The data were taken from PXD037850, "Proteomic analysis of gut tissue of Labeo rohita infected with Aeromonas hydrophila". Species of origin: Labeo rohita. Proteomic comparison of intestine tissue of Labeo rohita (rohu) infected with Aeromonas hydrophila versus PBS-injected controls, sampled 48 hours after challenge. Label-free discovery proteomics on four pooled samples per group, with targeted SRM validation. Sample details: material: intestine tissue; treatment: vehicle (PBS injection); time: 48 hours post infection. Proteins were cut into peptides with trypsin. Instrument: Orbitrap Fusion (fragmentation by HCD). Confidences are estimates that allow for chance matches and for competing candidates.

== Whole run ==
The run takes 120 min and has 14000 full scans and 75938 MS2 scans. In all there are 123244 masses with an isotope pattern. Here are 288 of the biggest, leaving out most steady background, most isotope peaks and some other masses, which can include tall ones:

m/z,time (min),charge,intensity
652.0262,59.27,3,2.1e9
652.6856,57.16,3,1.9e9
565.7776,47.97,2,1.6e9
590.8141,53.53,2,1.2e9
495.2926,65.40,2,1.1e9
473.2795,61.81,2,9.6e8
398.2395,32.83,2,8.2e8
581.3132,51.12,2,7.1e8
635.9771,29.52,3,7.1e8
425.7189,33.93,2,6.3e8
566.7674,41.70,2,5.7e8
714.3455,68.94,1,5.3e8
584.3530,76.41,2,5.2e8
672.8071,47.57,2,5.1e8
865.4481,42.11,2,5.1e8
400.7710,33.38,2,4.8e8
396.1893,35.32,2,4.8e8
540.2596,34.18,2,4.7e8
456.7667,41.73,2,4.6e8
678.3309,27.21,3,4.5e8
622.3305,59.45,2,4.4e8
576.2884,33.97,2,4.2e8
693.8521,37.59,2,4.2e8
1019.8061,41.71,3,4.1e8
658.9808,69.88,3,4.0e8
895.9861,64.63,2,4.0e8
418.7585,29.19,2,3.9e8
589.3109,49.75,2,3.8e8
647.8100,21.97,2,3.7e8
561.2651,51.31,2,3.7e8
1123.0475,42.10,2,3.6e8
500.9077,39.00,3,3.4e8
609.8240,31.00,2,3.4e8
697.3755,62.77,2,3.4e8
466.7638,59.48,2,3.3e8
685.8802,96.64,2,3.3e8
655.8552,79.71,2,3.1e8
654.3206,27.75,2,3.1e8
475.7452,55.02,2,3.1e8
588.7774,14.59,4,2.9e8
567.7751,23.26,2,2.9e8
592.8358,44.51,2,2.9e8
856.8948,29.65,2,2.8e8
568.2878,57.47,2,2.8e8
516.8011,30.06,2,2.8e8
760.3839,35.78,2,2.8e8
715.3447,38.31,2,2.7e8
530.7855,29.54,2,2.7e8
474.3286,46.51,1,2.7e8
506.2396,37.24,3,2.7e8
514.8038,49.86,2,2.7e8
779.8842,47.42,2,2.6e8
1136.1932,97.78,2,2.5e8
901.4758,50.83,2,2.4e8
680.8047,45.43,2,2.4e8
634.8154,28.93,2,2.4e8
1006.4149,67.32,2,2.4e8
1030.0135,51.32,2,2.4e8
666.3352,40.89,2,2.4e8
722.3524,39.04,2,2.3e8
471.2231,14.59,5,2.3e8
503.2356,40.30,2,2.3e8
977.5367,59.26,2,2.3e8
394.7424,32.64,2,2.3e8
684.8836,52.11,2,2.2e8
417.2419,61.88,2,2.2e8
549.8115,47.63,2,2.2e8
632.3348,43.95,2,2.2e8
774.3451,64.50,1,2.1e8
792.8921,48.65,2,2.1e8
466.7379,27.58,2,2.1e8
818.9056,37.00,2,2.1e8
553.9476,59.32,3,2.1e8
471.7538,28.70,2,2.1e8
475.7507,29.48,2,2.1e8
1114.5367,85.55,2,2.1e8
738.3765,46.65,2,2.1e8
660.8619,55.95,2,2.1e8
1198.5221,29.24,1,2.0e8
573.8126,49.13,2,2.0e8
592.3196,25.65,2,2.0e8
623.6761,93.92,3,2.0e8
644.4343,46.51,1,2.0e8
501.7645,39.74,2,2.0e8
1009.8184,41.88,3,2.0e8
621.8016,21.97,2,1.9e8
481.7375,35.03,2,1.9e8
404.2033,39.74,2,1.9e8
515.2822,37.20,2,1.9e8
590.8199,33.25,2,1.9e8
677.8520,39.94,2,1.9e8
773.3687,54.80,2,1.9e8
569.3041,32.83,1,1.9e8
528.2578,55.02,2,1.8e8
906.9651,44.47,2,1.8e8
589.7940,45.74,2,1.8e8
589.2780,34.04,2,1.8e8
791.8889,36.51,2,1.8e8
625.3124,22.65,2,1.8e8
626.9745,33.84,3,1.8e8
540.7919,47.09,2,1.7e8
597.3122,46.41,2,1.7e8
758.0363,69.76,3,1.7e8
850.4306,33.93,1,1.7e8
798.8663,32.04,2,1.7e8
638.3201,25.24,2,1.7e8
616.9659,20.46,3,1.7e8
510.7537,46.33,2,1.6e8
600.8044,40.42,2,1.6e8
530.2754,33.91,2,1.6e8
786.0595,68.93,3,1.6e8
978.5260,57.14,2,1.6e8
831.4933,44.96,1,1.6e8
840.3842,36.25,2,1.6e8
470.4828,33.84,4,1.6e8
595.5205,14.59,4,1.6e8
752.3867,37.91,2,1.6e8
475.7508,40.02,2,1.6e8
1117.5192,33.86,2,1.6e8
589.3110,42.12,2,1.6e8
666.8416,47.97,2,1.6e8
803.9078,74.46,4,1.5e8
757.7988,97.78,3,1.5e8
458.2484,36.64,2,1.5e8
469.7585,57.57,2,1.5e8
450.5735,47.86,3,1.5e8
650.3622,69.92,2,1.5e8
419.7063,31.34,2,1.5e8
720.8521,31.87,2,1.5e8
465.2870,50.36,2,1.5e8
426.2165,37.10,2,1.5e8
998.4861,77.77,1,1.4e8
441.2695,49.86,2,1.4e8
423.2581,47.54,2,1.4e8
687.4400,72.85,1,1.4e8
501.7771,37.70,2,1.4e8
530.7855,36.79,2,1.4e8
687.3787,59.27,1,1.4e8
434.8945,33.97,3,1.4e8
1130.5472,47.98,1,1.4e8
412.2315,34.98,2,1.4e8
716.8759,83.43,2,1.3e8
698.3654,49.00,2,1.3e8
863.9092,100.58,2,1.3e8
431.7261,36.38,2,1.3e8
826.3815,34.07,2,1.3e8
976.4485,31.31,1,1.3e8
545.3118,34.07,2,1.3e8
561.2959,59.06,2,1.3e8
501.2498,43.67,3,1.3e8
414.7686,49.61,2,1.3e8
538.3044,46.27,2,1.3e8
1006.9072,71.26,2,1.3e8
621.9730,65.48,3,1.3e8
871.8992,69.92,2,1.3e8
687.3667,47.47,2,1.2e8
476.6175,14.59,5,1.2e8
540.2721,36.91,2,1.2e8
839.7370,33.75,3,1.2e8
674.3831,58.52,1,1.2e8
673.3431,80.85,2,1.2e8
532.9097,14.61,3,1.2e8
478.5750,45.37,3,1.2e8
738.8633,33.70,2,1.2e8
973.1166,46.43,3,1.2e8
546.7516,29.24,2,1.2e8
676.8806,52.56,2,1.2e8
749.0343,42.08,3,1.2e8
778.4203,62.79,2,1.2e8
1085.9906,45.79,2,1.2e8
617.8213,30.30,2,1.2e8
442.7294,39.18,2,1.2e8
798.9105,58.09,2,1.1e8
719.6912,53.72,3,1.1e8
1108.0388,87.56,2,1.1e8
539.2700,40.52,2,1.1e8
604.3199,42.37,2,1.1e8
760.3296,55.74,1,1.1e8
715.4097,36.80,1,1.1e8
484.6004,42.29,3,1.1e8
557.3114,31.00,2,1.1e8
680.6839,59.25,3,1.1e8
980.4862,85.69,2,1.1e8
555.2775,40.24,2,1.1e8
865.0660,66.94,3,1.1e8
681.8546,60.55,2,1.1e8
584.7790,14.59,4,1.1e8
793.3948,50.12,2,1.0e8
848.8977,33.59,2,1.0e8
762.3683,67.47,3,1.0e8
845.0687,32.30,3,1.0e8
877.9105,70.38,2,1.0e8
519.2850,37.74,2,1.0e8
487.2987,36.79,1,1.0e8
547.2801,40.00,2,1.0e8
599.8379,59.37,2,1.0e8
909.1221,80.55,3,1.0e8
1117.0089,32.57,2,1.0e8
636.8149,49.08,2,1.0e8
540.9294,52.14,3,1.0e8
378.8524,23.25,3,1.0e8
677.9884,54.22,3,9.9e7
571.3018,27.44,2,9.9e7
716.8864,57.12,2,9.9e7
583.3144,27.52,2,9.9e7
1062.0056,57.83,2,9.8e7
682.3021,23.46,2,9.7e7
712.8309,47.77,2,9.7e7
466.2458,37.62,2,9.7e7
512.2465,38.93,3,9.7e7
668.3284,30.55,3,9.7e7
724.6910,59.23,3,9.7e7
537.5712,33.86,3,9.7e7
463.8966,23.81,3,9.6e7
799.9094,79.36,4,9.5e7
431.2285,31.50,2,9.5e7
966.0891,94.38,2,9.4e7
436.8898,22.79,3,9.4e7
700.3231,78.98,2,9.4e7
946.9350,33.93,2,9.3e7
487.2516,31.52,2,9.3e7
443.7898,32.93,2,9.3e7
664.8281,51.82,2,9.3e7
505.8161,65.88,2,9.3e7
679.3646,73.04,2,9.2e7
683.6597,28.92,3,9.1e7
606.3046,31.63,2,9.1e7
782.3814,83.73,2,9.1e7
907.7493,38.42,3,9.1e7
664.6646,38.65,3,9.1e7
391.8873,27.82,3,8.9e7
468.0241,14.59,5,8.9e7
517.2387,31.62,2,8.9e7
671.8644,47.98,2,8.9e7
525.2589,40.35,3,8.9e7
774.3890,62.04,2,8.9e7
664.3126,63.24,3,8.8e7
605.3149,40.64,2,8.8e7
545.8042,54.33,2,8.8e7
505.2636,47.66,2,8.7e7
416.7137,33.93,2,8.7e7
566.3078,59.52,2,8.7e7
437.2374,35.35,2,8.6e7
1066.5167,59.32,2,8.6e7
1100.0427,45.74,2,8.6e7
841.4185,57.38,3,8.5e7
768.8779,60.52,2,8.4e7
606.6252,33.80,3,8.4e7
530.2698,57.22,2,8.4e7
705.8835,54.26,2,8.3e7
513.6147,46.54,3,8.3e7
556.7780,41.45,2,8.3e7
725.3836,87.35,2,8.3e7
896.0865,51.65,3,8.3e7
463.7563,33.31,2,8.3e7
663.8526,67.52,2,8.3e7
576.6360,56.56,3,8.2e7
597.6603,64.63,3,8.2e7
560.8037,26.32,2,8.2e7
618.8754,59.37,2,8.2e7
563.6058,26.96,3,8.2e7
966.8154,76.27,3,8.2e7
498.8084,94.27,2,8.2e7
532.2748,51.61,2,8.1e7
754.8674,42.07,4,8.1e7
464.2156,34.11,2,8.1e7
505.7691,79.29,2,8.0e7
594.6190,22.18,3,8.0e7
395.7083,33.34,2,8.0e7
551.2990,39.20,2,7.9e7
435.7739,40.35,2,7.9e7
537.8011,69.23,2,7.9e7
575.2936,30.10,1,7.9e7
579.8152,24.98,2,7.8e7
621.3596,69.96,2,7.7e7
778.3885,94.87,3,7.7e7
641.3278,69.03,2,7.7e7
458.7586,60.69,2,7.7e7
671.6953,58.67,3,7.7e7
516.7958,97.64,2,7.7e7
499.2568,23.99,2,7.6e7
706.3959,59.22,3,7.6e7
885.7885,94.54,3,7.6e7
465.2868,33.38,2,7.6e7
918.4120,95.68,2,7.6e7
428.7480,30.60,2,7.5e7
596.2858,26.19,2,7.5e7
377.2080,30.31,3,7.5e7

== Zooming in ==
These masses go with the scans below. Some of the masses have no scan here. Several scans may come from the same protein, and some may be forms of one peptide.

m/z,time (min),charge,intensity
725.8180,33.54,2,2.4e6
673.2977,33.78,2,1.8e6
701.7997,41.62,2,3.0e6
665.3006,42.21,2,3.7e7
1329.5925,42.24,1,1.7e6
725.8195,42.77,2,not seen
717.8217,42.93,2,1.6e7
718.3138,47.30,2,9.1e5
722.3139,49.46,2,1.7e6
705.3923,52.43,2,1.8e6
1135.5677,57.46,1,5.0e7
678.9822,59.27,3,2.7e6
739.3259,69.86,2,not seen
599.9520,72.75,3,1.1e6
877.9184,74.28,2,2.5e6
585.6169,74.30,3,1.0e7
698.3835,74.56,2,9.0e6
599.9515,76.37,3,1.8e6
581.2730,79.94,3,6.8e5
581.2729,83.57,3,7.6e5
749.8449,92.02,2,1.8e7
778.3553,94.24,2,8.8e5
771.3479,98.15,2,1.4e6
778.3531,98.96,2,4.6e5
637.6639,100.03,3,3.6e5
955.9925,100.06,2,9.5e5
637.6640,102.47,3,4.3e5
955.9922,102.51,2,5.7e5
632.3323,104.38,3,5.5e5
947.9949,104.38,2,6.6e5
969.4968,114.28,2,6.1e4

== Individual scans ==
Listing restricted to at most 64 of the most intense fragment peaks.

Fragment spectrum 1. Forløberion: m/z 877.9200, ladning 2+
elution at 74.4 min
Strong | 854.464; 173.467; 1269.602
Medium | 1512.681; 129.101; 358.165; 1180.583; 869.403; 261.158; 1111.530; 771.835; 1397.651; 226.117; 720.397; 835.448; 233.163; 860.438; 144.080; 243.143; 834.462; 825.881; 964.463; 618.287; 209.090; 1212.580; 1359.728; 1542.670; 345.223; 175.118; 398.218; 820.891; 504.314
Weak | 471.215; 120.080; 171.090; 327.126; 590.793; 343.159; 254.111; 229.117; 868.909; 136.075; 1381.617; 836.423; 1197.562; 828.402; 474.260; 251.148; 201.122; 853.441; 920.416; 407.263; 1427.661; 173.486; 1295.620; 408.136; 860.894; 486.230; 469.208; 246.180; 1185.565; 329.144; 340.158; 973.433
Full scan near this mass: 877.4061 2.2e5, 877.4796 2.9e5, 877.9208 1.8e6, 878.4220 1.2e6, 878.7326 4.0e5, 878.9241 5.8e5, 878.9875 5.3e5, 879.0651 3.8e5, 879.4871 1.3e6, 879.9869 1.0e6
Assignment: NKDQGTFEDFVEGLR
Estimated confidence: high
Close rivals: none close
Source protein: a variant or close relative of Myosin light polypeptide 6-like isoform X2 (ROHU_011726, A0A498LIL1)
Labelled peaks: y11 1269.602; y13 1512.681; b3 358.165; p-NH3^2 869.403; y9 1111.530; y12 1397.651; b2-NH3 226.117; y6 720.397; b2 243.143; y8 964.463; y10 1212.580; y3 345.223; y1 175.118; y14^2 820.891; imm. F 120.080; p-H2O^2 868.909; y4 474.260; b8 920.416; b4 486.230; b4-NH3 469.208; b3-H2O 340.158

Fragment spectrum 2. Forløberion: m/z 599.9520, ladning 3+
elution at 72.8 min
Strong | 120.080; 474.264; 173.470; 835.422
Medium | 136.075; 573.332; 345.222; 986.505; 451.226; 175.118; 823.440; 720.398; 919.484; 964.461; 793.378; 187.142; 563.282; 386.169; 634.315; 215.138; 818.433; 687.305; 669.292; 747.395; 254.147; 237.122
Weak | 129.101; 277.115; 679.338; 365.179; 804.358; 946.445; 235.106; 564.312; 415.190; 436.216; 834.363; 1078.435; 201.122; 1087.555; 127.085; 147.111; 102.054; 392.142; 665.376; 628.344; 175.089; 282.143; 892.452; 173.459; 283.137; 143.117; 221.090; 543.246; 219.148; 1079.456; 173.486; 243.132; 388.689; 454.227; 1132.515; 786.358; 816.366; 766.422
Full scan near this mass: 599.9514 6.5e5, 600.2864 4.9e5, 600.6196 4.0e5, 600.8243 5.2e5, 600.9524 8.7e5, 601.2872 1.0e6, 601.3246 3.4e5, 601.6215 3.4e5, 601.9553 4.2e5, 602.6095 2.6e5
Assignment: [Carbamidomethyl]-NKDQGSFEDFVEGLR
Estimated confidence: medium
Close rivals: NK[Carbamidomethyl]DQGSFEDFVEGLR - very low
The fragments leave the site open.
Source protein: Myosin light polypeptide 6-like isoform X2 (ROHU_011726, A0A498LIL1), if the peptide is right
Labelled peaks for the first candidate: imm. F 120.080; y4 474.264; y7 835.422; y5 573.332; y3 345.222; y1 175.118; y6 720.398; y8 964.461; b6 687.305; b6-H2O 669.292; internal-FE 277.115; y8-H2O 946.445; internal-SF 235.106; b3 415.190; b7 834.363; b9 1078.435; imm. E 102.054; internal-FED 392.142; b2-NH3 283.137; b4 543.246; b7-H2O 816.366

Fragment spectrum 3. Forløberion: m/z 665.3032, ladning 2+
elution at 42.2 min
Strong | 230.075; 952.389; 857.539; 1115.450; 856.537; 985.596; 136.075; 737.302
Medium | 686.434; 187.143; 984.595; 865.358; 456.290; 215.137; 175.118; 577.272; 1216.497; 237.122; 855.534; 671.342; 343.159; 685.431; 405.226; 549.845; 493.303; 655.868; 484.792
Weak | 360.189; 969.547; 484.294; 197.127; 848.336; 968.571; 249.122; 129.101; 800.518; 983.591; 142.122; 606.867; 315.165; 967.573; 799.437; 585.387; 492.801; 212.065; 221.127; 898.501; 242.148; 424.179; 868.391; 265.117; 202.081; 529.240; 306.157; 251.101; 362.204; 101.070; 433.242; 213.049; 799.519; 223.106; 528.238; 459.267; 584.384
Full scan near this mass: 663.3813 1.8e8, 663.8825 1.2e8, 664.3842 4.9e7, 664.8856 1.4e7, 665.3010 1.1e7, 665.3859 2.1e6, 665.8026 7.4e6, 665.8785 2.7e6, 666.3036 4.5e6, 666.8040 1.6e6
Assignment: ITYSQC[Carbamidomethyl]GDVMR
Estimated confidence: high
Close rivals: none close
Source protein: a variant or close relative of Myosin light polypeptide 6-like isoform X2 (ROHU_011726, A0A498LIL1)
Labelled peaks: y8 952.389; y9 1115.450; imm. Y 136.075; y6 737.302; a2 187.143; y7 865.358; b2 215.137; y1 175.118; y5 577.272; y10 1216.497; y3 405.226; b3-H2O 360.189; b2-H2O 197.127; y7-NH3 848.336; y7-H2O^2 424.179; y2 306.157; imm. Q 101.070

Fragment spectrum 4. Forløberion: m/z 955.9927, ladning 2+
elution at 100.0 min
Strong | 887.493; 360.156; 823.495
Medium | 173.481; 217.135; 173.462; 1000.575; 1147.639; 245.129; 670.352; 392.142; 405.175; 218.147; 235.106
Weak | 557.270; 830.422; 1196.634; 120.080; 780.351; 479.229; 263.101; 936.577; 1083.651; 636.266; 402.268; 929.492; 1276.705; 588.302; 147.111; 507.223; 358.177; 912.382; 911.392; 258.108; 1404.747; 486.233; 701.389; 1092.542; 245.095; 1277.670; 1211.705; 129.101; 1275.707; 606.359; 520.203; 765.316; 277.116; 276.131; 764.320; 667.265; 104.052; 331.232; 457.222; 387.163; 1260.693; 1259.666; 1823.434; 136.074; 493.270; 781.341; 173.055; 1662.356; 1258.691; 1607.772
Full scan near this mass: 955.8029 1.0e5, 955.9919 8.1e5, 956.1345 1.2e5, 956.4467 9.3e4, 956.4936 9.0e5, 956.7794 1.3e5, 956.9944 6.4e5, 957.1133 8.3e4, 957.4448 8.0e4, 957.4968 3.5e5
Assignment: MLDFEQFLPM[Oxidation]LQAIAK
Estimated confidence: high
Close rivals: none close
Source protein: Myosin light polypeptide 6-like isoform X2 (ROHU_011726, A0A498LIL1)
Labelled peaks: y8 887.493; b3 360.156; y8-CH4SO 823.495; a2 217.135; y9 1000.575; y10 1147.639; b2 245.129; internal-PM[Oxidation]LQAI 670.352; internal-DFE 392.142; internal-FEQ 405.175; y2 218.147; internal-DF-CO 235.106; internal-PM[Oxidation]LQA 557.270; imm. F 120.080; a4 479.229; internal-DF 263.101; y9-CH4SO 936.577; y10-CH4SO 1083.651; b5 636.266; y4 402.268; y11 isotope 1276.705; y1 147.111; b4 507.223; internal-LPM[Oxidation] 358.177; b7 911.392; internal-EQ 258.108; y12 1404.747; internal-PM[Oxidation]LQ 486.233; internal-PM[Oxidation] 245.095; y11-CH4SO 1211.705; y1-H2O 129.101; y11 1275.707; internal-DFEQ 520.203; internal-FE 277.116; internal-QF 276.131; b6 764.320; imm. M 104.052; y3 331.232; internal-FEQ-H2O 387.163; y11-NH3 1258.691

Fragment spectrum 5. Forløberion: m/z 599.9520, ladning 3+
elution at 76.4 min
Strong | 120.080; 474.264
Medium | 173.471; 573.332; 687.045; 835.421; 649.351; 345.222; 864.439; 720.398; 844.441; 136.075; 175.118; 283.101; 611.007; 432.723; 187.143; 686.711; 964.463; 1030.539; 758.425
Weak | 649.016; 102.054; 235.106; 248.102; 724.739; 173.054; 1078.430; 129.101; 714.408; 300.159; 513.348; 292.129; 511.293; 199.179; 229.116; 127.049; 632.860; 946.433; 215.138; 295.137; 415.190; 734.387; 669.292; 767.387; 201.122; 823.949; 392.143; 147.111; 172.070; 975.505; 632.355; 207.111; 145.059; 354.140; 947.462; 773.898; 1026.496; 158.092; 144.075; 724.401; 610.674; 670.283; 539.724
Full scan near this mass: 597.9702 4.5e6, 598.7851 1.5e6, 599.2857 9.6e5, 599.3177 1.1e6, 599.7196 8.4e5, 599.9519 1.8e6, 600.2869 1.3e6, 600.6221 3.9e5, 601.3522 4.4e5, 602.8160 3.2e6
Assignment: [Carbamidomethyl]-NKDQGSFEDFVEGLR
Estimated confidence: fairly high
Close rivals: none close
Source protein: Myosin light polypeptide 6-like isoform X2 (ROHU_011726, A0A498LIL1)
Labelled peaks: imm. F 120.080; y4 474.264; y5 573.332; y7 835.421; y3 345.222; y6 720.398; y1 175.118; y8 964.463; imm. E 102.054; b9 1078.430; b5-NH3^2 292.129; b3 415.190; b6-H2O 669.292; internal-FED 392.143; b1 172.070; y1-NH3 158.092; a1 144.075; b9^2 539.724

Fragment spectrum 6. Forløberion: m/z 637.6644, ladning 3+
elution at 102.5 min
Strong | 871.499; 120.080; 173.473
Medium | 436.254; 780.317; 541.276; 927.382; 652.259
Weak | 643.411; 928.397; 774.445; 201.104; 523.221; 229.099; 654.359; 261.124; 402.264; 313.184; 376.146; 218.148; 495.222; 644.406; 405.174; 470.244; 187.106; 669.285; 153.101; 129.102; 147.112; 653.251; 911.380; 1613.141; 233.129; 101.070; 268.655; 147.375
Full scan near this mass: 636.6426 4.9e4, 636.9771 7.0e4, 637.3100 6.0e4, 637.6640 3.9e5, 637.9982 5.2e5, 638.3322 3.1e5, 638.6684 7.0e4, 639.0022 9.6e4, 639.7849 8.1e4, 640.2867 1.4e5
Same neutral mass as scan 4, in a different charge state, but 2 min later. A modification may sit on another residue here, which would move the fragments between the two sites. The peaks in common include scan 4's y1, y2 and y4.
Assignment: M[Oxidation]LDFEQFLPMLQAIAK
Estimated confidence: high
Close rivals: none close
Source protein: Myosin light polypeptide 6-like isoform X2 (ROHU_011726, A0A498LIL1)
Labelled peaks: y8 871.499; imm. F 120.080; y8^2 436.254; b6 780.317; internal-PMLQA 541.276; b7 927.382; b5 652.259; y6 643.411; y7 774.445; internal-PM-CO 201.104; b4 523.221; internal-PM 229.099; internal-PMLQAI 654.359; b2 261.124; y4 402.264; internal-LQA 313.184; b3 376.146; y2 218.148; a4 495.222; internal-FEQ 405.174; y1-H2O 129.102; y1 147.112; a2 233.129; imm. Q 101.070

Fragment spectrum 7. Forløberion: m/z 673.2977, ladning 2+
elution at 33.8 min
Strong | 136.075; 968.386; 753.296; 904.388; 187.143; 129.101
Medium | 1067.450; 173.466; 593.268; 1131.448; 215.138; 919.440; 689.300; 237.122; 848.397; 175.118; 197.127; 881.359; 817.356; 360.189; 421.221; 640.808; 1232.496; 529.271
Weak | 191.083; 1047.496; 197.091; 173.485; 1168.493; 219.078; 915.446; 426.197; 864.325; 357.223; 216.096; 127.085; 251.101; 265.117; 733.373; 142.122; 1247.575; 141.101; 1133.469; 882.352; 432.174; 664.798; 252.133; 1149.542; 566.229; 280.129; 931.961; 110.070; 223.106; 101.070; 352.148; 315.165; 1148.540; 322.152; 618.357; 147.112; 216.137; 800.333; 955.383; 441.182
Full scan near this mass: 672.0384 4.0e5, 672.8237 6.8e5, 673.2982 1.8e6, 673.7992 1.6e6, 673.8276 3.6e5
Relative to scan 3, this peptide measures about 15.99 Da heavier. Shared peaks include scan 3's b2 and y1. Shifted by that mass: scan 3's y2 to 322.152, y3 to 421.221, y5 to 593.268, y6 to 753.296, y7 to 881.359.
Assignment: ITYSQC[Carbamidomethyl]GDVM[Oxidation]R
Estimated confidence: high
Close rivals: none close
Source protein: a variant or close relative of Myosin light polypeptide 6-like isoform X2 (ROHU_011726, A0A498LIL1)
Labelled peaks: imm. Y 136.075; y8 968.386; y6 753.296; y8-CH4SO 904.388; a2 187.143; y9-CH4SO 1067.450; y5 593.268; y9 1131.448; b2 215.138; y6-CH4SO 689.300; internal-TY-CO 237.122; y1 175.118; b2-H2O 197.127; y7 881.359; y7-CH4SO 817.356; b3-H2O 360.189; y3 421.221; y10 1232.496; y5-CH4SO 529.271; y10-CH4SO 1168.493; y7-NH3 864.325; y3-CH4SO 357.223; internal-SQ 216.096; internal-YS 251.101; internal-TY 265.117; y7-H2O^2 432.174; y9^2 566.229; internal-YS-CO 223.106; imm. Q 101.070; internal-TYS 352.148; y2 322.152; y7^2 441.182

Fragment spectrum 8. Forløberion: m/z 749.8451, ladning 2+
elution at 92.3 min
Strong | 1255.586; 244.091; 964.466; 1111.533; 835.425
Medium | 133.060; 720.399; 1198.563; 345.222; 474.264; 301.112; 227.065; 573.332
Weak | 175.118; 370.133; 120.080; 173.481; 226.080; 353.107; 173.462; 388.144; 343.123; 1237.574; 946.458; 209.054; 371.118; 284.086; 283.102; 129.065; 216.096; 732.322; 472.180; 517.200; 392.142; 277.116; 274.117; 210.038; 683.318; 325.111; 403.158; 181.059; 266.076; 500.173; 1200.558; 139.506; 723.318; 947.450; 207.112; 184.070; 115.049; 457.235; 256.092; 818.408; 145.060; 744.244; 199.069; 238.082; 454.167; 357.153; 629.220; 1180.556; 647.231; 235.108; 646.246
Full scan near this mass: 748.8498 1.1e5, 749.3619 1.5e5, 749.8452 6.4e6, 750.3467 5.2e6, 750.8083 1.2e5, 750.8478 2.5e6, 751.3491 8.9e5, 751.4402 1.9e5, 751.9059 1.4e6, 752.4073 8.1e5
Against scan 5, this peptide measures about 299.16 Da lighter. Shared peaks include scan 5's y1, y3, y4, y5, y6, y7 and y8.
Assignment: DQGSFEDFVEGLR
Estimated confidence: high
Close rivals: none close
Source protein: Myosin light polypeptide 6-like isoform X2 (ROHU_011726, A0A498LIL1)
Labelled peaks: y11 1255.586; b2 244.091; y8 964.466; y9 1111.533; y7 835.425; y6 720.399; y10 1198.563; y3 345.222; y4 474.264; b3 301.112; b2-NH3 227.065; y5 573.332; y1 175.118; b4-H2O 370.133; imm. F 120.080; b2-H2O 226.080; b4 388.144; y11-H2O 1237.574; y8-H2O 946.458; b4-NH3 371.118; b3-NH3 284.086; b3-H2O 283.102; a2 216.096; b5-H2O 517.200; internal-FED 392.142; internal-FE 277.116; y12-H2O^2 683.318; internal-SF-CO 207.112; y4-NH3 457.235; internal-GS 145.060; y10-H2O 1180.556; b6-NH3 647.231; internal-SF 235.108; b6-H2O 646.246

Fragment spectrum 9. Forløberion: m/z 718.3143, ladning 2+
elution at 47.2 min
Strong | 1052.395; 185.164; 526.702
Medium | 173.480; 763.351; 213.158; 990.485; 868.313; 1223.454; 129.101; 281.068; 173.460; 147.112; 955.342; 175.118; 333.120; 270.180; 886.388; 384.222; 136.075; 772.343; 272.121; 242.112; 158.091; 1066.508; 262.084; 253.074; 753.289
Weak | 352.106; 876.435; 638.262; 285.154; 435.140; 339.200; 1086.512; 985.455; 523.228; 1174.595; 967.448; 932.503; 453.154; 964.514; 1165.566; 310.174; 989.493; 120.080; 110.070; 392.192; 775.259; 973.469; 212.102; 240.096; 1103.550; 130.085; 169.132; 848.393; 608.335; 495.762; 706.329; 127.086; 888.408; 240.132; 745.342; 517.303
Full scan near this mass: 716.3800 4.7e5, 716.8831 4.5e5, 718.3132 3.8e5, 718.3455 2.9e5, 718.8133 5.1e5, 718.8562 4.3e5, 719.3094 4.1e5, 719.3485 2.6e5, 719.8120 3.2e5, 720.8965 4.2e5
Assignment: VLGNPSN[Deamidated]DDMNMK
Estimated confidence: high
Close rivals: none close
Source protein: Myosin light polypeptide 6-like isoform X2 (ROHU_011726, A0A498LIL1)
Labelled peaks: y9 1052.395; a2 185.164; y9^2 526.702; b2 213.158; y7 868.313; y11 1223.454; y1-H2O 129.101; y1 147.112; y8 955.342; b3 270.180; b4 384.222; y6 753.289; y5 638.262; internal-LGN 285.154; y3 392.192; y1-NH3 130.085

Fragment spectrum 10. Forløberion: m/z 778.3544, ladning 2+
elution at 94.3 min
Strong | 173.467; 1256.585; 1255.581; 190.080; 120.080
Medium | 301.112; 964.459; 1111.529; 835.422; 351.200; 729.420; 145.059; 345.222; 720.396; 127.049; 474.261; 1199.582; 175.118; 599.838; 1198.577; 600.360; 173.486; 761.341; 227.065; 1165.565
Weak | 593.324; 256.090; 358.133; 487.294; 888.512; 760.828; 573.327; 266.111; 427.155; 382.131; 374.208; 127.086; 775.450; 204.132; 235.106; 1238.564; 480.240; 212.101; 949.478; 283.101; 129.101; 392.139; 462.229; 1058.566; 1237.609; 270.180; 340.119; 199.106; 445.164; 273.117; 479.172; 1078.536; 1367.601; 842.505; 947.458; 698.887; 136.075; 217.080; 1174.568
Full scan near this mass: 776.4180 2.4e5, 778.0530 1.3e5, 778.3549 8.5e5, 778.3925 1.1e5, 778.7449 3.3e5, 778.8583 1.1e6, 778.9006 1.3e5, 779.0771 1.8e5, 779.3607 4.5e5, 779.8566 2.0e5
Assignment: [Carbamidomethyl]-DQGSFEDFVEGLR
Estimated confidence: low
Close rivals: D[Carbamidomethyl]QGSFEDFVEGLR - very low
The fragments leave the site open.
Source protein: Myosin light polypeptide 6-like isoform X2 (ROHU_011726, A0A498LIL1), if the peptide is right
Labelled peaks for the first candidate: y11 isotope 1256.585; y11 1255.581; imm. F 120.080; b2 301.112; y8 964.459; y9 1111.529; y7 835.422; a1 145.059; y3 345.222; y6 720.396; y4 474.261; y10 isotope 1199.582; y1 175.118; y10 1198.577; b3 358.133; y5 573.327; b4-H2O 427.155; internal-SF 235.106; y11-NH3 1238.564; b2-H2O 283.101; internal-FED 392.139; b3-H2O 340.119; b4 445.164; a2 273.117; internal-SFED 479.172

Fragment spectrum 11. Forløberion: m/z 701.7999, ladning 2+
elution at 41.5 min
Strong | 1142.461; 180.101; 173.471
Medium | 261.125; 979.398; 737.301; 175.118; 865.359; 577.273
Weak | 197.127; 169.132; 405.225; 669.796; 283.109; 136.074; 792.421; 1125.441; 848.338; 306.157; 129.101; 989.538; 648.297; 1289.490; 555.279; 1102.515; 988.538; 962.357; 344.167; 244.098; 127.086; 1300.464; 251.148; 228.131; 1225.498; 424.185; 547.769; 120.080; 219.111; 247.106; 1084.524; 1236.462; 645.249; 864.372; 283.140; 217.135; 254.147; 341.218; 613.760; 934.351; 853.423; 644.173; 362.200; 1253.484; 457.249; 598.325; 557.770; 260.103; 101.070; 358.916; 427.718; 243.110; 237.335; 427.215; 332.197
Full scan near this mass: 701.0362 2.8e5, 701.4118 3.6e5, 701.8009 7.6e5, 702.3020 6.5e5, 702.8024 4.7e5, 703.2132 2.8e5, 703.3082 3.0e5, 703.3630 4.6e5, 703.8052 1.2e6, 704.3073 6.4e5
Assignment: IM[Oxidation]YNQC[Carbamidomethyl]GDVMR
Estimated confidence: high
Close rivals: none close
Source protein: Myosin light polypeptide 6-like isoform X2 (ROHU_011726, A0A498LIL1)
Labelled peaks: y9 1142.461; b2 261.125; y8 979.398; y6 737.301; y1 175.118; y7 865.359; y5 577.273; b2-CH4SO 197.127; y3 405.225; p-CH4SO^2 669.796; imm. Y 136.074; y9-NH3 1125.441; y7-NH3 848.338; y2 306.157; y10 1289.490; y10-CH4SO 1225.498; b3 424.185; y10^2 645.249; imm. Q 101.070

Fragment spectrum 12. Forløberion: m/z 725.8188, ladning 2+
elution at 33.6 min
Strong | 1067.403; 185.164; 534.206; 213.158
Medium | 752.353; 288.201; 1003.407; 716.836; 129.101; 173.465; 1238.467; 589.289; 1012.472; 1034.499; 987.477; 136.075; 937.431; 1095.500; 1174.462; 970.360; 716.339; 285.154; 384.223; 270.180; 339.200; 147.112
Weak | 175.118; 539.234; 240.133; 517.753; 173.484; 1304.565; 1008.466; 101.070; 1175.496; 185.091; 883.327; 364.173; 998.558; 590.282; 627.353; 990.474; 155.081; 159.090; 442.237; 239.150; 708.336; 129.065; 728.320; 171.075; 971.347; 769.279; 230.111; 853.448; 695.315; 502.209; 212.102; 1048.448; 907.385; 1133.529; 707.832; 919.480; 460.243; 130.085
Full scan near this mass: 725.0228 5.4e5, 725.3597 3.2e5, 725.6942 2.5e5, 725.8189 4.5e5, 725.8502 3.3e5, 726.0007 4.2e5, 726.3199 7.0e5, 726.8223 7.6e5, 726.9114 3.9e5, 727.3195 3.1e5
Relative to scan 9, the neutral mass is about 15.01 Da heavier. Recurring here: scan 9's b2, b3, b4 and y1. Moved by the same mass, divided by the ion's charge: scan 9's y7 to 883.327, y8 to 970.360, y9 to 1067.403, y9^2 to 534.206, y11 to 1238.467.
Assignment: VLGNPSNDDM[Oxidation]NMK
Estimated confidence: low
Close rivals: VLGNPSNDDMNM[Oxidation]K - low
The fragments leave the site open.
Source protein: Myosin light polypeptide 6-like isoform X2 (ROHU_011726, A0A498LIL1)
Labelled peaks for the first candidate: y9 1067.403; a2 185.164; y9^2 534.206; b2 213.158; y9-CH4SO 1003.407; y1-H2O 129.101; y11 1238.467; y8 970.360; internal-LGN 285.154; b4 384.223; b3 270.180; y1 147.112; y4 539.234; y7 883.327; y6 769.279; y9-CH4SO^2 502.209; y1-NH3 130.085

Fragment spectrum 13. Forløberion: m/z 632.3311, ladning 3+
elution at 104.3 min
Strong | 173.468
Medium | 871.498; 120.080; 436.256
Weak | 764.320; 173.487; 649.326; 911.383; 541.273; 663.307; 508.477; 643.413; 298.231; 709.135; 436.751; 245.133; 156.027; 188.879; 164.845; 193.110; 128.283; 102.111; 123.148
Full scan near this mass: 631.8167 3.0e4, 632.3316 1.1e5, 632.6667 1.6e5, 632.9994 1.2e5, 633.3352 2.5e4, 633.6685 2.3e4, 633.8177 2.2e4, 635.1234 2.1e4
Relative to scan 4, the neutral mass is about 16.00 Da lighter. Recurring here: scan 4's b2, b6 and b7. Shifted by that mass: scan 4's y8 to 871.498.
Assignment: MLDFEQFLPMLQAIAK
Estimated confidence: fairly high
Close rivals: none close
Source protein: Myosin light polypeptide 6-like isoform X2 (ROHU_011726, A0A498LIL1)
Labelled peaks: y8 871.498; imm. F 120.080; y8^2 436.256; b6 764.320; b7 911.383; internal-PMLQA 541.273; y6 643.413; b2 245.133

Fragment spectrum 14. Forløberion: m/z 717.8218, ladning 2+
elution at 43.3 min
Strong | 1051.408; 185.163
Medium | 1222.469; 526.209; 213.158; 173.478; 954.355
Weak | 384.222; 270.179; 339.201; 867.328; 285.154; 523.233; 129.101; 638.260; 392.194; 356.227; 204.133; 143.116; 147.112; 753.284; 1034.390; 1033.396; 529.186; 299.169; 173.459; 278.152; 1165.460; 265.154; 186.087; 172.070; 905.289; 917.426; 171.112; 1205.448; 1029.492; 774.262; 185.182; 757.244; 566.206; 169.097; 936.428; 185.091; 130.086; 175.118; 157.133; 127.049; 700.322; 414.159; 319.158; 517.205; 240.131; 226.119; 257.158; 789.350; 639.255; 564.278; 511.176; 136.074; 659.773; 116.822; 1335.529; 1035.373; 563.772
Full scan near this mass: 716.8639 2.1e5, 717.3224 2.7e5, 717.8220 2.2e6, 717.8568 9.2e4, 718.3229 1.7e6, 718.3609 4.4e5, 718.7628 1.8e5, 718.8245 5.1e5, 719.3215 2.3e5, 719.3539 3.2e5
Relative to scan 9, this peptide measures about 0.98 Da lighter. Shared peaks include that scan's b2, b3, b4, y1, y3, y5 and y6. Shifted by that mass, divided by the ion's charge: that scan's y7 to 867.328, y8 to 954.355, y9 to 1051.408, y9^2 to 526.209, y11 to 1222.469.
Assignment: VLGNPSNDDMNMK
Estimated confidence: high
Close rivals: none close
Source protein: Myosin light polypeptide 6-like isoform X2 (ROHU_011726, A0A498LIL1)
Labelled peaks: y9 1051.408; a2 185.163; y11 1222.469; y9^2 526.209; b2 213.158; y8 954.355; b4 384.222; b3 270.179; y7 867.328; internal-LGN 285.154; y4 523.233; y1-H2O 129.101; y5 638.260; y3 392.194; a4 356.227; internal-LG-CO 143.116; y1 147.112; y6 753.284; y9-NH3 1034.390; y9-H2O 1033.396; internal-PSNDD 529.186; y2 278.152; y10 1165.460; internal-GN 172.070; internal-LG 171.112; y11-NH3 1205.448; internal-PS 185.091; y1-NH3 130.086; internal-PSND 414.159; y9-H2O^2 517.205; y12-NH3^2 659.773

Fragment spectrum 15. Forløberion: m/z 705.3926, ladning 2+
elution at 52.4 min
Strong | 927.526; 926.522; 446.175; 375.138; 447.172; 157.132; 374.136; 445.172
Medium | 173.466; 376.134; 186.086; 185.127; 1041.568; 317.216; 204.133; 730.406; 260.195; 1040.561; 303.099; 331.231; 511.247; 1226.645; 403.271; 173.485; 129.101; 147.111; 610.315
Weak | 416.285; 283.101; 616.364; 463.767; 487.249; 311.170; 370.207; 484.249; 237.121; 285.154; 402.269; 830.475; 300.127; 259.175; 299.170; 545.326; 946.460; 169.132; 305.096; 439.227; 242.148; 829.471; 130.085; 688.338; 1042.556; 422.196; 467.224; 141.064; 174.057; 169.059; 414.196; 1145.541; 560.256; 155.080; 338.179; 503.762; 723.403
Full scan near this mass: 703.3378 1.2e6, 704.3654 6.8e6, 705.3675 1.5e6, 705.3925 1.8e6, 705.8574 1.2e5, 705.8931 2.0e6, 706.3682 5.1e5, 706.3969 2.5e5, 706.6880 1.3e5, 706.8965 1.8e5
Assignment: ALGQNPVNAE[Carbamidomethyl]VLK
Estimated confidence: very low
Close rivals: none close
Source protein: Myosin light polypeptide 6-like isoform X2 (ROHU_011726, A0A498LIL1), if the peptide is right
Labelled peaks: y8 isotope 927.526; y8 926.522; a2 157.132; b2 185.127; y6 730.406; y2 260.195; y9 1040.561; y1-H2O 129.101; y1 147.111; y5 616.364; y8^2 463.767; internal-NPV 311.170; b4 370.207; b5 484.249; internal-VNA 285.154; internal-GQN 300.127; internal-LGQ 299.170; y4 545.326; internal-QNPV 439.227; b3 242.148; y7 829.471; y1-NH3 130.085; b5-NH3 467.224

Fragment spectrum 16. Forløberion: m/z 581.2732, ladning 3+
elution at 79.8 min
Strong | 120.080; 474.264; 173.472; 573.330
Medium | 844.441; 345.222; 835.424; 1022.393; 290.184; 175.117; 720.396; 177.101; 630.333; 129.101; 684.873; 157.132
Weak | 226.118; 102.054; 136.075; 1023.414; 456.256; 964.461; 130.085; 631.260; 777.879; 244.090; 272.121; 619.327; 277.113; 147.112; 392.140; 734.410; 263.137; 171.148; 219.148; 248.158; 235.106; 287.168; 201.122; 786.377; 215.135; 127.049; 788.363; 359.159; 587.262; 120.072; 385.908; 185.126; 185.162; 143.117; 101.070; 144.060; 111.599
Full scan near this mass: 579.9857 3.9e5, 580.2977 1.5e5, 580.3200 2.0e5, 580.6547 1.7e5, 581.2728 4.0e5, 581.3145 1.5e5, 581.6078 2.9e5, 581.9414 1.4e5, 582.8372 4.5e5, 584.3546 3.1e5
Compared with scan 5, this peptide measures about 56.04 Da lighter. Shared peaks include scan 5's y1, y3, y4, y5, y6, y7 and y8. Shifted by that mass: scan 5's b3 to 359.159, b9 to 1022.393.
Assignment: N[Deamidated]KDQGSFEDFVEGLR
Estimated confidence: medium
Close rivals: NKDQ[Deamidated]GSFEDFVEGLR - very low
The fragments leave the site open.
Source protein: Myosin light polypeptide 6-like isoform X2 (ROHU_011726, A0A498LIL1)
Labelled peaks for the first candidate: imm. F 120.080; y4 474.264; y5 573.330; y3 345.222; y7 835.424; b9 1022.393; y1 175.117; y6 720.396; b2-H2O 226.118; imm. E 102.054; y4-H2O 456.256; y8 964.461; b6 631.260; internal-DQ 244.090; internal-FED 392.140; b4-H2O^2 235.106; y5^2 287.168; b3 359.159; imm. Q 101.070

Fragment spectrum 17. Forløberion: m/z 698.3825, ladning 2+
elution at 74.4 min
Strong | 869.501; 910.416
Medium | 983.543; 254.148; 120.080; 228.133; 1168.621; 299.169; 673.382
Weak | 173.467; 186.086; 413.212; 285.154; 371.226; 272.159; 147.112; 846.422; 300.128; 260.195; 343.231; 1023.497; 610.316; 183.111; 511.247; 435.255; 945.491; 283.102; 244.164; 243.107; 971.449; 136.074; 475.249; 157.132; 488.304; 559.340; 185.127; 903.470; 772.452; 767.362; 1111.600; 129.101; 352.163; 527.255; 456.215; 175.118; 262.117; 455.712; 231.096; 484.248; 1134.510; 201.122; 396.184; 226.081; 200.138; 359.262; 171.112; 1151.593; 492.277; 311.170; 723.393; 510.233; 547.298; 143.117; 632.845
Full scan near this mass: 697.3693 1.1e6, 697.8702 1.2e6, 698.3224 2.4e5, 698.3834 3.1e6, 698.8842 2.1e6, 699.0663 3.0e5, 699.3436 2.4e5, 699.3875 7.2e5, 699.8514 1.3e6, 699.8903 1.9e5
Assignment: [Carbamyl]-ALGQNPVNAEVLK
Estimated confidence: medium
Close rivals: none close
Source protein: Myosin light polypeptide 6-like isoform X2 (ROHU_011726, A0A498LIL1), if the peptide is right
Labelled peaks: y8 869.501; y9 983.543; b2 228.133; y11 1168.621; internal-LGQ 299.169; y6 673.382; internal-GQ 186.086; b4 413.212; b3 285.154; y1 147.112; internal-GQN 300.128; y2 260.195; internal-PVNAEV 610.316; internal-PVNAE 511.247; y8^2 435.255; internal-QN 243.107; y4 488.304; y5 559.340; y7 772.452; y10 1111.600; y1-H2O 129.101; b5 527.255; b4-NH3 396.184; a2 200.138; y3 359.262; internal-LG 171.112; y11-NH3 1151.593; y9^2 492.277; internal-NPV 311.170; y10-H2O^2 547.298; internal-LG-CO 143.117; y12-NH3^2 632.845

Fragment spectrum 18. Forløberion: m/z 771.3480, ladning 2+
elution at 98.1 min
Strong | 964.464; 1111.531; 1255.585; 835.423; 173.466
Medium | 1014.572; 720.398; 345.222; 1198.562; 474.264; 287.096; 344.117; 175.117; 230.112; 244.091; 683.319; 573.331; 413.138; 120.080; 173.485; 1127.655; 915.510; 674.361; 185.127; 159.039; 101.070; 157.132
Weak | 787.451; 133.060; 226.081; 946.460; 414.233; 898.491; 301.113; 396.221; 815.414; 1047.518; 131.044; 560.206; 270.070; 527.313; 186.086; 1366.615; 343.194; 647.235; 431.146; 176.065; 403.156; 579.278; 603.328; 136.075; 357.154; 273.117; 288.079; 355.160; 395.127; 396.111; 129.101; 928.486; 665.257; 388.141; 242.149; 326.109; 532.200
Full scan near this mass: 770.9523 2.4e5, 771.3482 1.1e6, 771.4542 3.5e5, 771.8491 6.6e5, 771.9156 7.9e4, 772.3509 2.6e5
Compared with scan 8, the neutral mass is about 43.01 Da heavier. Shared peaks include scan 8's y4, y5, y6, y7, y8, y9, y10 and y11. Moved by the same mass: scan 8's b2 to 287.096, b3 to 344.117, b4 to 431.146.
Assignment: [Carbamyl]-DQGSFEDFVEGLR
Estimated confidence: fairly high
Close rivals: none close
Source protein: Myosin light polypeptide 6-like isoform X2 (ROHU_011726, A0A498LIL1)
Labelled peaks: y8 964.464; y9 1111.531; y11 1255.585; y7 835.423; y6 720.398; y3 345.222; y10 1198.562; y4 474.264; b2 287.096; b3 344.117; y1 175.117; y12-H2O^2 683.319; y5 573.331; b4-H2O 413.138; imm. F 120.080; b1 159.039; imm. Q 101.070; y8-H2O 946.460; a1 131.044; b5-H2O 560.206; b2-NH3 270.070; internal-QG 186.086; y12-NH3 1366.615; b4 431.146; a4 403.156; internal-QGS 273.117; b3-H2O 326.109

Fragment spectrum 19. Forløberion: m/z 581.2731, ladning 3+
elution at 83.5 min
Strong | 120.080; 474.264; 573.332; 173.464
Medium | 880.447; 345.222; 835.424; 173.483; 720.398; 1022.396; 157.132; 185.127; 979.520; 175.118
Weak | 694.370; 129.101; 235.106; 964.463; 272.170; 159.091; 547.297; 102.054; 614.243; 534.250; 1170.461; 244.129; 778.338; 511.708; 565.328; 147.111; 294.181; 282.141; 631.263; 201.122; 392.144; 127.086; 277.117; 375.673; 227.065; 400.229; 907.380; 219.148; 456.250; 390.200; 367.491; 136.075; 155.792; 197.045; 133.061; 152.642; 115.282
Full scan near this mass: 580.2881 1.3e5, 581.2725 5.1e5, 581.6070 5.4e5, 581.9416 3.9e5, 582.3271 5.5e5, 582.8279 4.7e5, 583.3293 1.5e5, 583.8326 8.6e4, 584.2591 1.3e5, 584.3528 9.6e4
Relative to scan 5, the neutral mass is about 56.04 Da lighter. Recurring here: that scan's y1, y3, y4, y5, y6, y7 and y8. Moved by the same mass, divided by the ion's charge: that scan's b9 to 1022.396, b9^2 to 511.708.
Assignment: N[Deamidated]KDQGSFEDFVEGLR
Estimated confidence: fairly high
Close rivals: none close
Source protein: Myosin light polypeptide 6-like isoform X2 (ROHU_011726, A0A498LIL1)
Labelled peaks: imm. F 120.080; y4 474.264; y5 573.332; y3 345.222; y7 835.424; y6 720.398; b9 1022.396; y1 175.118; b4-H2O^2 235.106; y8 964.463; imm. E 102.054; b6-NH3 614.243; b2 244.129; b7 778.338; b9^2 511.708; b6 631.263; internal-FED 392.144; internal-FE 277.117; b8 907.380; y4-H2O 456.250

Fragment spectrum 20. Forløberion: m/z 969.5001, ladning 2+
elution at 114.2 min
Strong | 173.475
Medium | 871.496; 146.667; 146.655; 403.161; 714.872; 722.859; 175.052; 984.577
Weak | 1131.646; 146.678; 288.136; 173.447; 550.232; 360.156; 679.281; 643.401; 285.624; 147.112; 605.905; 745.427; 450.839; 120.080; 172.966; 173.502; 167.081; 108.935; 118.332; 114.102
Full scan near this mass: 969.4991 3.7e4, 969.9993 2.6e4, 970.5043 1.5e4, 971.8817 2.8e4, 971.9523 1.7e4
Relative to scan 6, this peptide measures about 27.01 Da heavier. The peaks in common include that scan's y1, y6 and y8. Moved by the same mass: scan 6's b2 to 288.136, b3 to 403.161, b4 to 550.232, b5 to 679.281.
Assignment: [Carbamyl]-MLDFEQFLPMLQAIAK
Estimated confidence: fairly high
Close rivals: none close
Source protein: Myosin light polypeptide 6-like isoform X2 (ROHU_011726, A0A498LIL1)
Labelled peaks: y8 871.496; b3 403.161; b1 175.052; y9 984.577; y10 1131.646; b2 288.136; b4 550.232; b5 679.281; y6 643.401; y1 147.112; imm. F 120.080

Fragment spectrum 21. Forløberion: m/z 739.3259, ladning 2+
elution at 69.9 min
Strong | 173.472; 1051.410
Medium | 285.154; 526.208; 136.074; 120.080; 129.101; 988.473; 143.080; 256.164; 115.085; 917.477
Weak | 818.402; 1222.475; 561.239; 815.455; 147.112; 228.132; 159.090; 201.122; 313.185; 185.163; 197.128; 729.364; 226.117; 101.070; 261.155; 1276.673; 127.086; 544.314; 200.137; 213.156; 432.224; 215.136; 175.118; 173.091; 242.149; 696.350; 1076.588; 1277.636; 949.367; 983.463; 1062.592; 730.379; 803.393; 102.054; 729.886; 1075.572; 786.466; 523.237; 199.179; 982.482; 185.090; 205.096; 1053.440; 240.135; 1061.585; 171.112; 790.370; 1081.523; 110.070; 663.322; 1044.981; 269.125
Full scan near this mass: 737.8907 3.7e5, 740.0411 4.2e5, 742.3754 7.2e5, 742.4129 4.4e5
Against scan 14, the neutral mass is about 43.01 Da heavier. Shared peaks include scan 14's y1, y4, y9, y9^2 and y11. Moved by the same mass: that scan's b2 to 256.164, b3 to 313.185.
Assignment: [Carbamyl]-VLGNPSNDDMNMK
Estimated confidence: medium
Close rivals: none close
Source protein: Myosin light polypeptide 6-like isoform X2 (ROHU_011726, A0A498LIL1), if the peptide is right
Labelled peaks: y9 1051.410; internal-LGN 285.154; y9^2 526.208; y1-H2O 129.101; b1 143.080; b2 256.164; a1 115.085; y11 1222.475; y1 147.112; b3 313.185; y4 523.237; internal-GNP 269.125

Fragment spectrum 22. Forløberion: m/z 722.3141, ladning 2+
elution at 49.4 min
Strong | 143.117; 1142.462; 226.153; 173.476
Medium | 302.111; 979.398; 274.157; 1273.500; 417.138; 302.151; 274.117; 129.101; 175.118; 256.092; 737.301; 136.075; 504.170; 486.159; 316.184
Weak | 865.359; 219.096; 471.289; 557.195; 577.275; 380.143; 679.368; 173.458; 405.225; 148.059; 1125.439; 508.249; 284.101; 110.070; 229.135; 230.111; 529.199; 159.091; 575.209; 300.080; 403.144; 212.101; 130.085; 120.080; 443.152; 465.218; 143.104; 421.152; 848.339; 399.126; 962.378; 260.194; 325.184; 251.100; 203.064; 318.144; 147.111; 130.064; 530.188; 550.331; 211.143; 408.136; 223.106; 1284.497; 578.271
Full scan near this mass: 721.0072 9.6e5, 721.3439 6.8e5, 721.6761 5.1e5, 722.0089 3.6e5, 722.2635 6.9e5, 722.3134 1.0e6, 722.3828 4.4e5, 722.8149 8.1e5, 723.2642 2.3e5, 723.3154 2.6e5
Compared with scan 11, this peptide measures about 41.03 Da heavier. Recurring here: that scan's y1, y3, y5, y6, y7, y8 and y9. Shifted by that mass: that scan's b2 to 302.151, b3 to 465.218.
Assignment: [Carbamidomethyl]-IMYNQC[Carbamidomethyl]GDVMR
Estimated confidence: fairly high
Close rivals: none close
Source protein: Myosin light polypeptide 6-like isoform X2 (ROHU_011726, A0A498LIL1)
Labelled peaks: a1 143.117; y9 1142.462; y8 979.398; a2 274.157; y10 1273.500; b2 302.151; y1 175.118; y6 737.301; imm. Y 136.075; y7 865.359; y5 577.275; y3 405.225; y9-NH3 1125.439; b3 465.218; y7-NH3 848.339; y8-NH3 962.378

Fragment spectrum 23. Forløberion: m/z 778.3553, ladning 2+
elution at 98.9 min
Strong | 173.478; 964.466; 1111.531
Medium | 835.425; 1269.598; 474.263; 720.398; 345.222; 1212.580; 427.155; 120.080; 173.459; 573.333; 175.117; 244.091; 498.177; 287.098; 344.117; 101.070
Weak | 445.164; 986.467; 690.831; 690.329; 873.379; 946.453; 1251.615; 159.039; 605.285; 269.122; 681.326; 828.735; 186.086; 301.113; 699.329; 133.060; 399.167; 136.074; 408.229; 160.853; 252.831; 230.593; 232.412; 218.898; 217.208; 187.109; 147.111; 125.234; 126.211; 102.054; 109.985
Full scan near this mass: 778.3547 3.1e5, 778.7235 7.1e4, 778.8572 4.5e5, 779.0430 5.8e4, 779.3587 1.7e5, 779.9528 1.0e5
Against scan 1, this peptide measures about 199.13 Da lighter. The peaks in common include that scan's y1, y3, y4, y6, y8, y9, y10 and y11. Moved by the same mass: scan 1's b3 to 159.039 (b1 here), b4 to 287.098 (b2 here).
Assignment: [Carbamyl]-DQGTFEDFVEGLR
Estimated confidence: fairly high
Close rivals: none close
Source protein: a variant or close relative of Myosin light polypeptide 6-like isoform X2 (ROHU_011726, A0A498LIL1)
Labelled peaks: y8 964.466; y9 1111.531; y7 835.425; y11 1269.598; y4 474.263; y6 720.398; y3 345.222; y10 1212.580; b4-H2O 427.155; imm. F 120.080; y5 573.333; y1 175.117; b2 287.098; b3 344.117; imm. Q 101.070; b4 445.164; y12-H2O^2 isotope 690.831; y12-H2O^2 690.329; y8-H2O 946.453; b1 159.039; internal-QG 186.086; y12^2 699.329; imm. E 102.054

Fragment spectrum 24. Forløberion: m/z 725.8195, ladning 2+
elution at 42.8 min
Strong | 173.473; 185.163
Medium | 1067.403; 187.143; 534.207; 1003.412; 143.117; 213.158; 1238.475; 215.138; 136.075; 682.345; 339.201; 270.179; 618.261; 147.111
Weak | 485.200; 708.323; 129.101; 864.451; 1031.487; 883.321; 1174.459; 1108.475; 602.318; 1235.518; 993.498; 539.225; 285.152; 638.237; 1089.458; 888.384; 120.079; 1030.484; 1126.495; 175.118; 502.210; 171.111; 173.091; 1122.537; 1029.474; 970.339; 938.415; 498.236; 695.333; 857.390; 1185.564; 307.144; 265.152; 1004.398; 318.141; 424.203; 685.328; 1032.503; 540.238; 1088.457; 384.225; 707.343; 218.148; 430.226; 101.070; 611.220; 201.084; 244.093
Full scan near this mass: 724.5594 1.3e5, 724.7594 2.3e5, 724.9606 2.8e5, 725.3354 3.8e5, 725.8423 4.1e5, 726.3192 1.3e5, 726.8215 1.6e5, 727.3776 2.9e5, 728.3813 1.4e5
Against scan 14, the neutral mass is about 16.00 Da heavier. Shared peaks include that scan's b2, b3, b4 and y1. Moved by the same mass, divided by the ion's charge: scan 14's y4 to 539.225, y7 to 883.321, y9 to 1067.403, y9^2 to 534.207, y11 to 1238.475.
Assignment: VLGNPSNDDMNM[Oxidation]K
Estimated confidence: low
Close rivals: VLGNPSNDDM[Oxidation]NMK - low
The fragments leave the site open.
Source protein: Myosin light polypeptide 6-like isoform X2 (ROHU_011726, A0A498LIL1)
Labelled peaks for the first candidate: a2 185.163; y9 1067.403; y9^2 534.207; y9-CH4SO 1003.412; b2 213.158; y11 1238.475; b7 682.345; b3 270.179; y1 147.111; y1-H2O 129.101; y7 883.321; y4 539.225; internal-LGN 285.152; y9-CH4SO^2 502.210; b4 384.225; y11-NH3^2 611.220
Further peaks fit a co-eluting peptide: AEQEEYVQEGIR (2+), giving y1 175.118; b2 201.084; y5 602.318; y7 864.451; y8 993.498; y9 1122.537

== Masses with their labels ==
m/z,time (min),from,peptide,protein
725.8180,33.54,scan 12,VLGNPSNDDM[Oxidation]NMK (site uncertain),Myosin light polypeptide 6-like isoform X2 (A0A498LIL1)
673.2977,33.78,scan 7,ITYSQC[Carbamidomethyl]GDVM[Oxidation]R,a variant or close relative of Myosin light polypeptide 6-like isoform X2 (A0A498LIL1)
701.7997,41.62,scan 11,IM[Oxidation]YNQC[Carbamidomethyl]GDVMR,Myosin light polypeptide 6-like isoform X2 (A0A498LIL1)
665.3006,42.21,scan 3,ITYSQC[Carbamidomethyl]GDVMR,a variant or close relative of Myosin light polypeptide 6-like isoform X2 (A0A498LIL1)
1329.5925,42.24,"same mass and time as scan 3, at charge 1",ITYSQC[Carbamidomethyl]GDVMR,a variant or close relative of Myosin light polypeptide 6-like isoform X2 (A0A498LIL1)
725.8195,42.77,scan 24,VLGNPSNDDMNM[Oxidation]K (site uncertain),Myosin light polypeptide 6-like isoform X2 (A0A498LIL1)
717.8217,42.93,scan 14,VLGNPSNDDMNMK,Myosin light polypeptide 6-like isoform X2 (A0A498LIL1)
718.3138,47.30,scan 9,VLGNPSN[Deamidated]DDMNMK,Myosin light polypeptide 6-like isoform X2 (A0A498LIL1)
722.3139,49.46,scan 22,[Carbamidomethyl]-IMYNQC[Carbamidomethyl]GDVMR,Myosin light polypeptide 6-like isoform X2 (A0A498LIL1)
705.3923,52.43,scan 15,ALGQNPVNAE[Carbamidomethyl]VLK (only a guess),"Myosin light polypeptide 6-like isoform X2 (A0A498LIL1), if the peptide is right"
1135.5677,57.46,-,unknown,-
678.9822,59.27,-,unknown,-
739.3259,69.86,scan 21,[Carbamyl]-VLGNPSNDDMNMK (uncertain),"Myosin light polypeptide 6-like isoform X2 (A0A498LIL1), if the peptide is right"
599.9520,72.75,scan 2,[Carbamidomethyl]-NKDQGSFEDFVEGLR (uncertain),"Myosin light polypeptide 6-like isoform X2 (A0A498LIL1), if the peptide is right"
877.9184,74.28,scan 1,NKDQGTFEDFVEGLR,a variant or close relative of Myosin light polypeptide 6-like isoform X2 (A0A498LIL1)
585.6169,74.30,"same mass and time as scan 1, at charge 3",NKDQGTFEDFVEGLR,a variant or close relative of Myosin light polypeptide 6-like isoform X2 (A0A498LIL1)
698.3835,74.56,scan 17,[Carbamyl]-ALGQNPVNAEVLK (uncertain),"Myosin light polypeptide 6-like isoform X2 (A0A498LIL1), if the peptide is right"
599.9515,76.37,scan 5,[Carbamidomethyl]-NKDQGSFEDFVEGLR,Myosin light polypeptide 6-like isoform X2 (A0A498LIL1)
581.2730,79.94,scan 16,N[Deamidated]KDQGSFEDFVEGLR (site uncertain),Myosin light polypeptide 6-like isoform X2 (A0A498LIL1)
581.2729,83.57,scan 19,N[Deamidated]KDQGSFEDFVEGLR,Myosin light polypeptide 6-like isoform X2 (A0A498LIL1)
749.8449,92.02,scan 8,DQGSFEDFVEGLR,Myosin light polypeptide 6-like isoform X2 (A0A498LIL1)
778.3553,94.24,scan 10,[Carbamidomethyl]-DQGSFEDFVEGLR (only a guess),"Myosin light polypeptide 6-like isoform X2 (A0A498LIL1), if the peptide is right"
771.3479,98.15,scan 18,[Carbamyl]-DQGSFEDFVEGLR,Myosin light polypeptide 6-like isoform X2 (A0A498LIL1)
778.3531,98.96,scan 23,[Carbamyl]-DQGTFEDFVEGLR,a variant or close relative of Myosin light polypeptide 6-like isoform X2 (A0A498LIL1)
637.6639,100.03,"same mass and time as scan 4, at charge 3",MLDFEQFLPM[Oxidation]LQAIAK,Myosin light polypeptide 6-like isoform X2 (A0A498LIL1)
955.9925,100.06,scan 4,MLDFEQFLPM[Oxidation]LQAIAK,Myosin light polypeptide 6-like isoform X2 (A0A498LIL1)
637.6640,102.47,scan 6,M[Oxidation]LDFEQFLPMLQAIAK,Myosin light polypeptide 6-like isoform X2 (A0A498LIL1)
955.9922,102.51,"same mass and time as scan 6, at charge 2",M[Oxidation]LDFEQFLPMLQAIAK,Myosin light polypeptide 6-like isoform X2 (A0A498LIL1)
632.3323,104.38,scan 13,MLDFEQFLPMLQAIAK,Myosin light polypeptide 6-like isoform X2 (A0A498LIL1)
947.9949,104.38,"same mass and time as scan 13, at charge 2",MLDFEQFLPMLQAIAK,Myosin light polypeptide 6-like isoform X2 (A0A498LIL1)
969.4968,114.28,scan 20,[Carbamyl]-MLDFEQFLPMLQAIAK,Myosin light polypeptide 6-like isoform X2 (A0A498LIL1)

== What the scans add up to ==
- Scans 1, 3, 4, 5, 6, 7, 8, 9, 11, 12, 13, 14, 16, 18, 19, 20, 22, 23 and 24: 8 peptides of Myosin light polypeptide 6-like isoform X2 (ROHU_011726, A0A498LIL1) or of its close relatives. Scans 2, 10, 15, 17 and 21 may belong here too.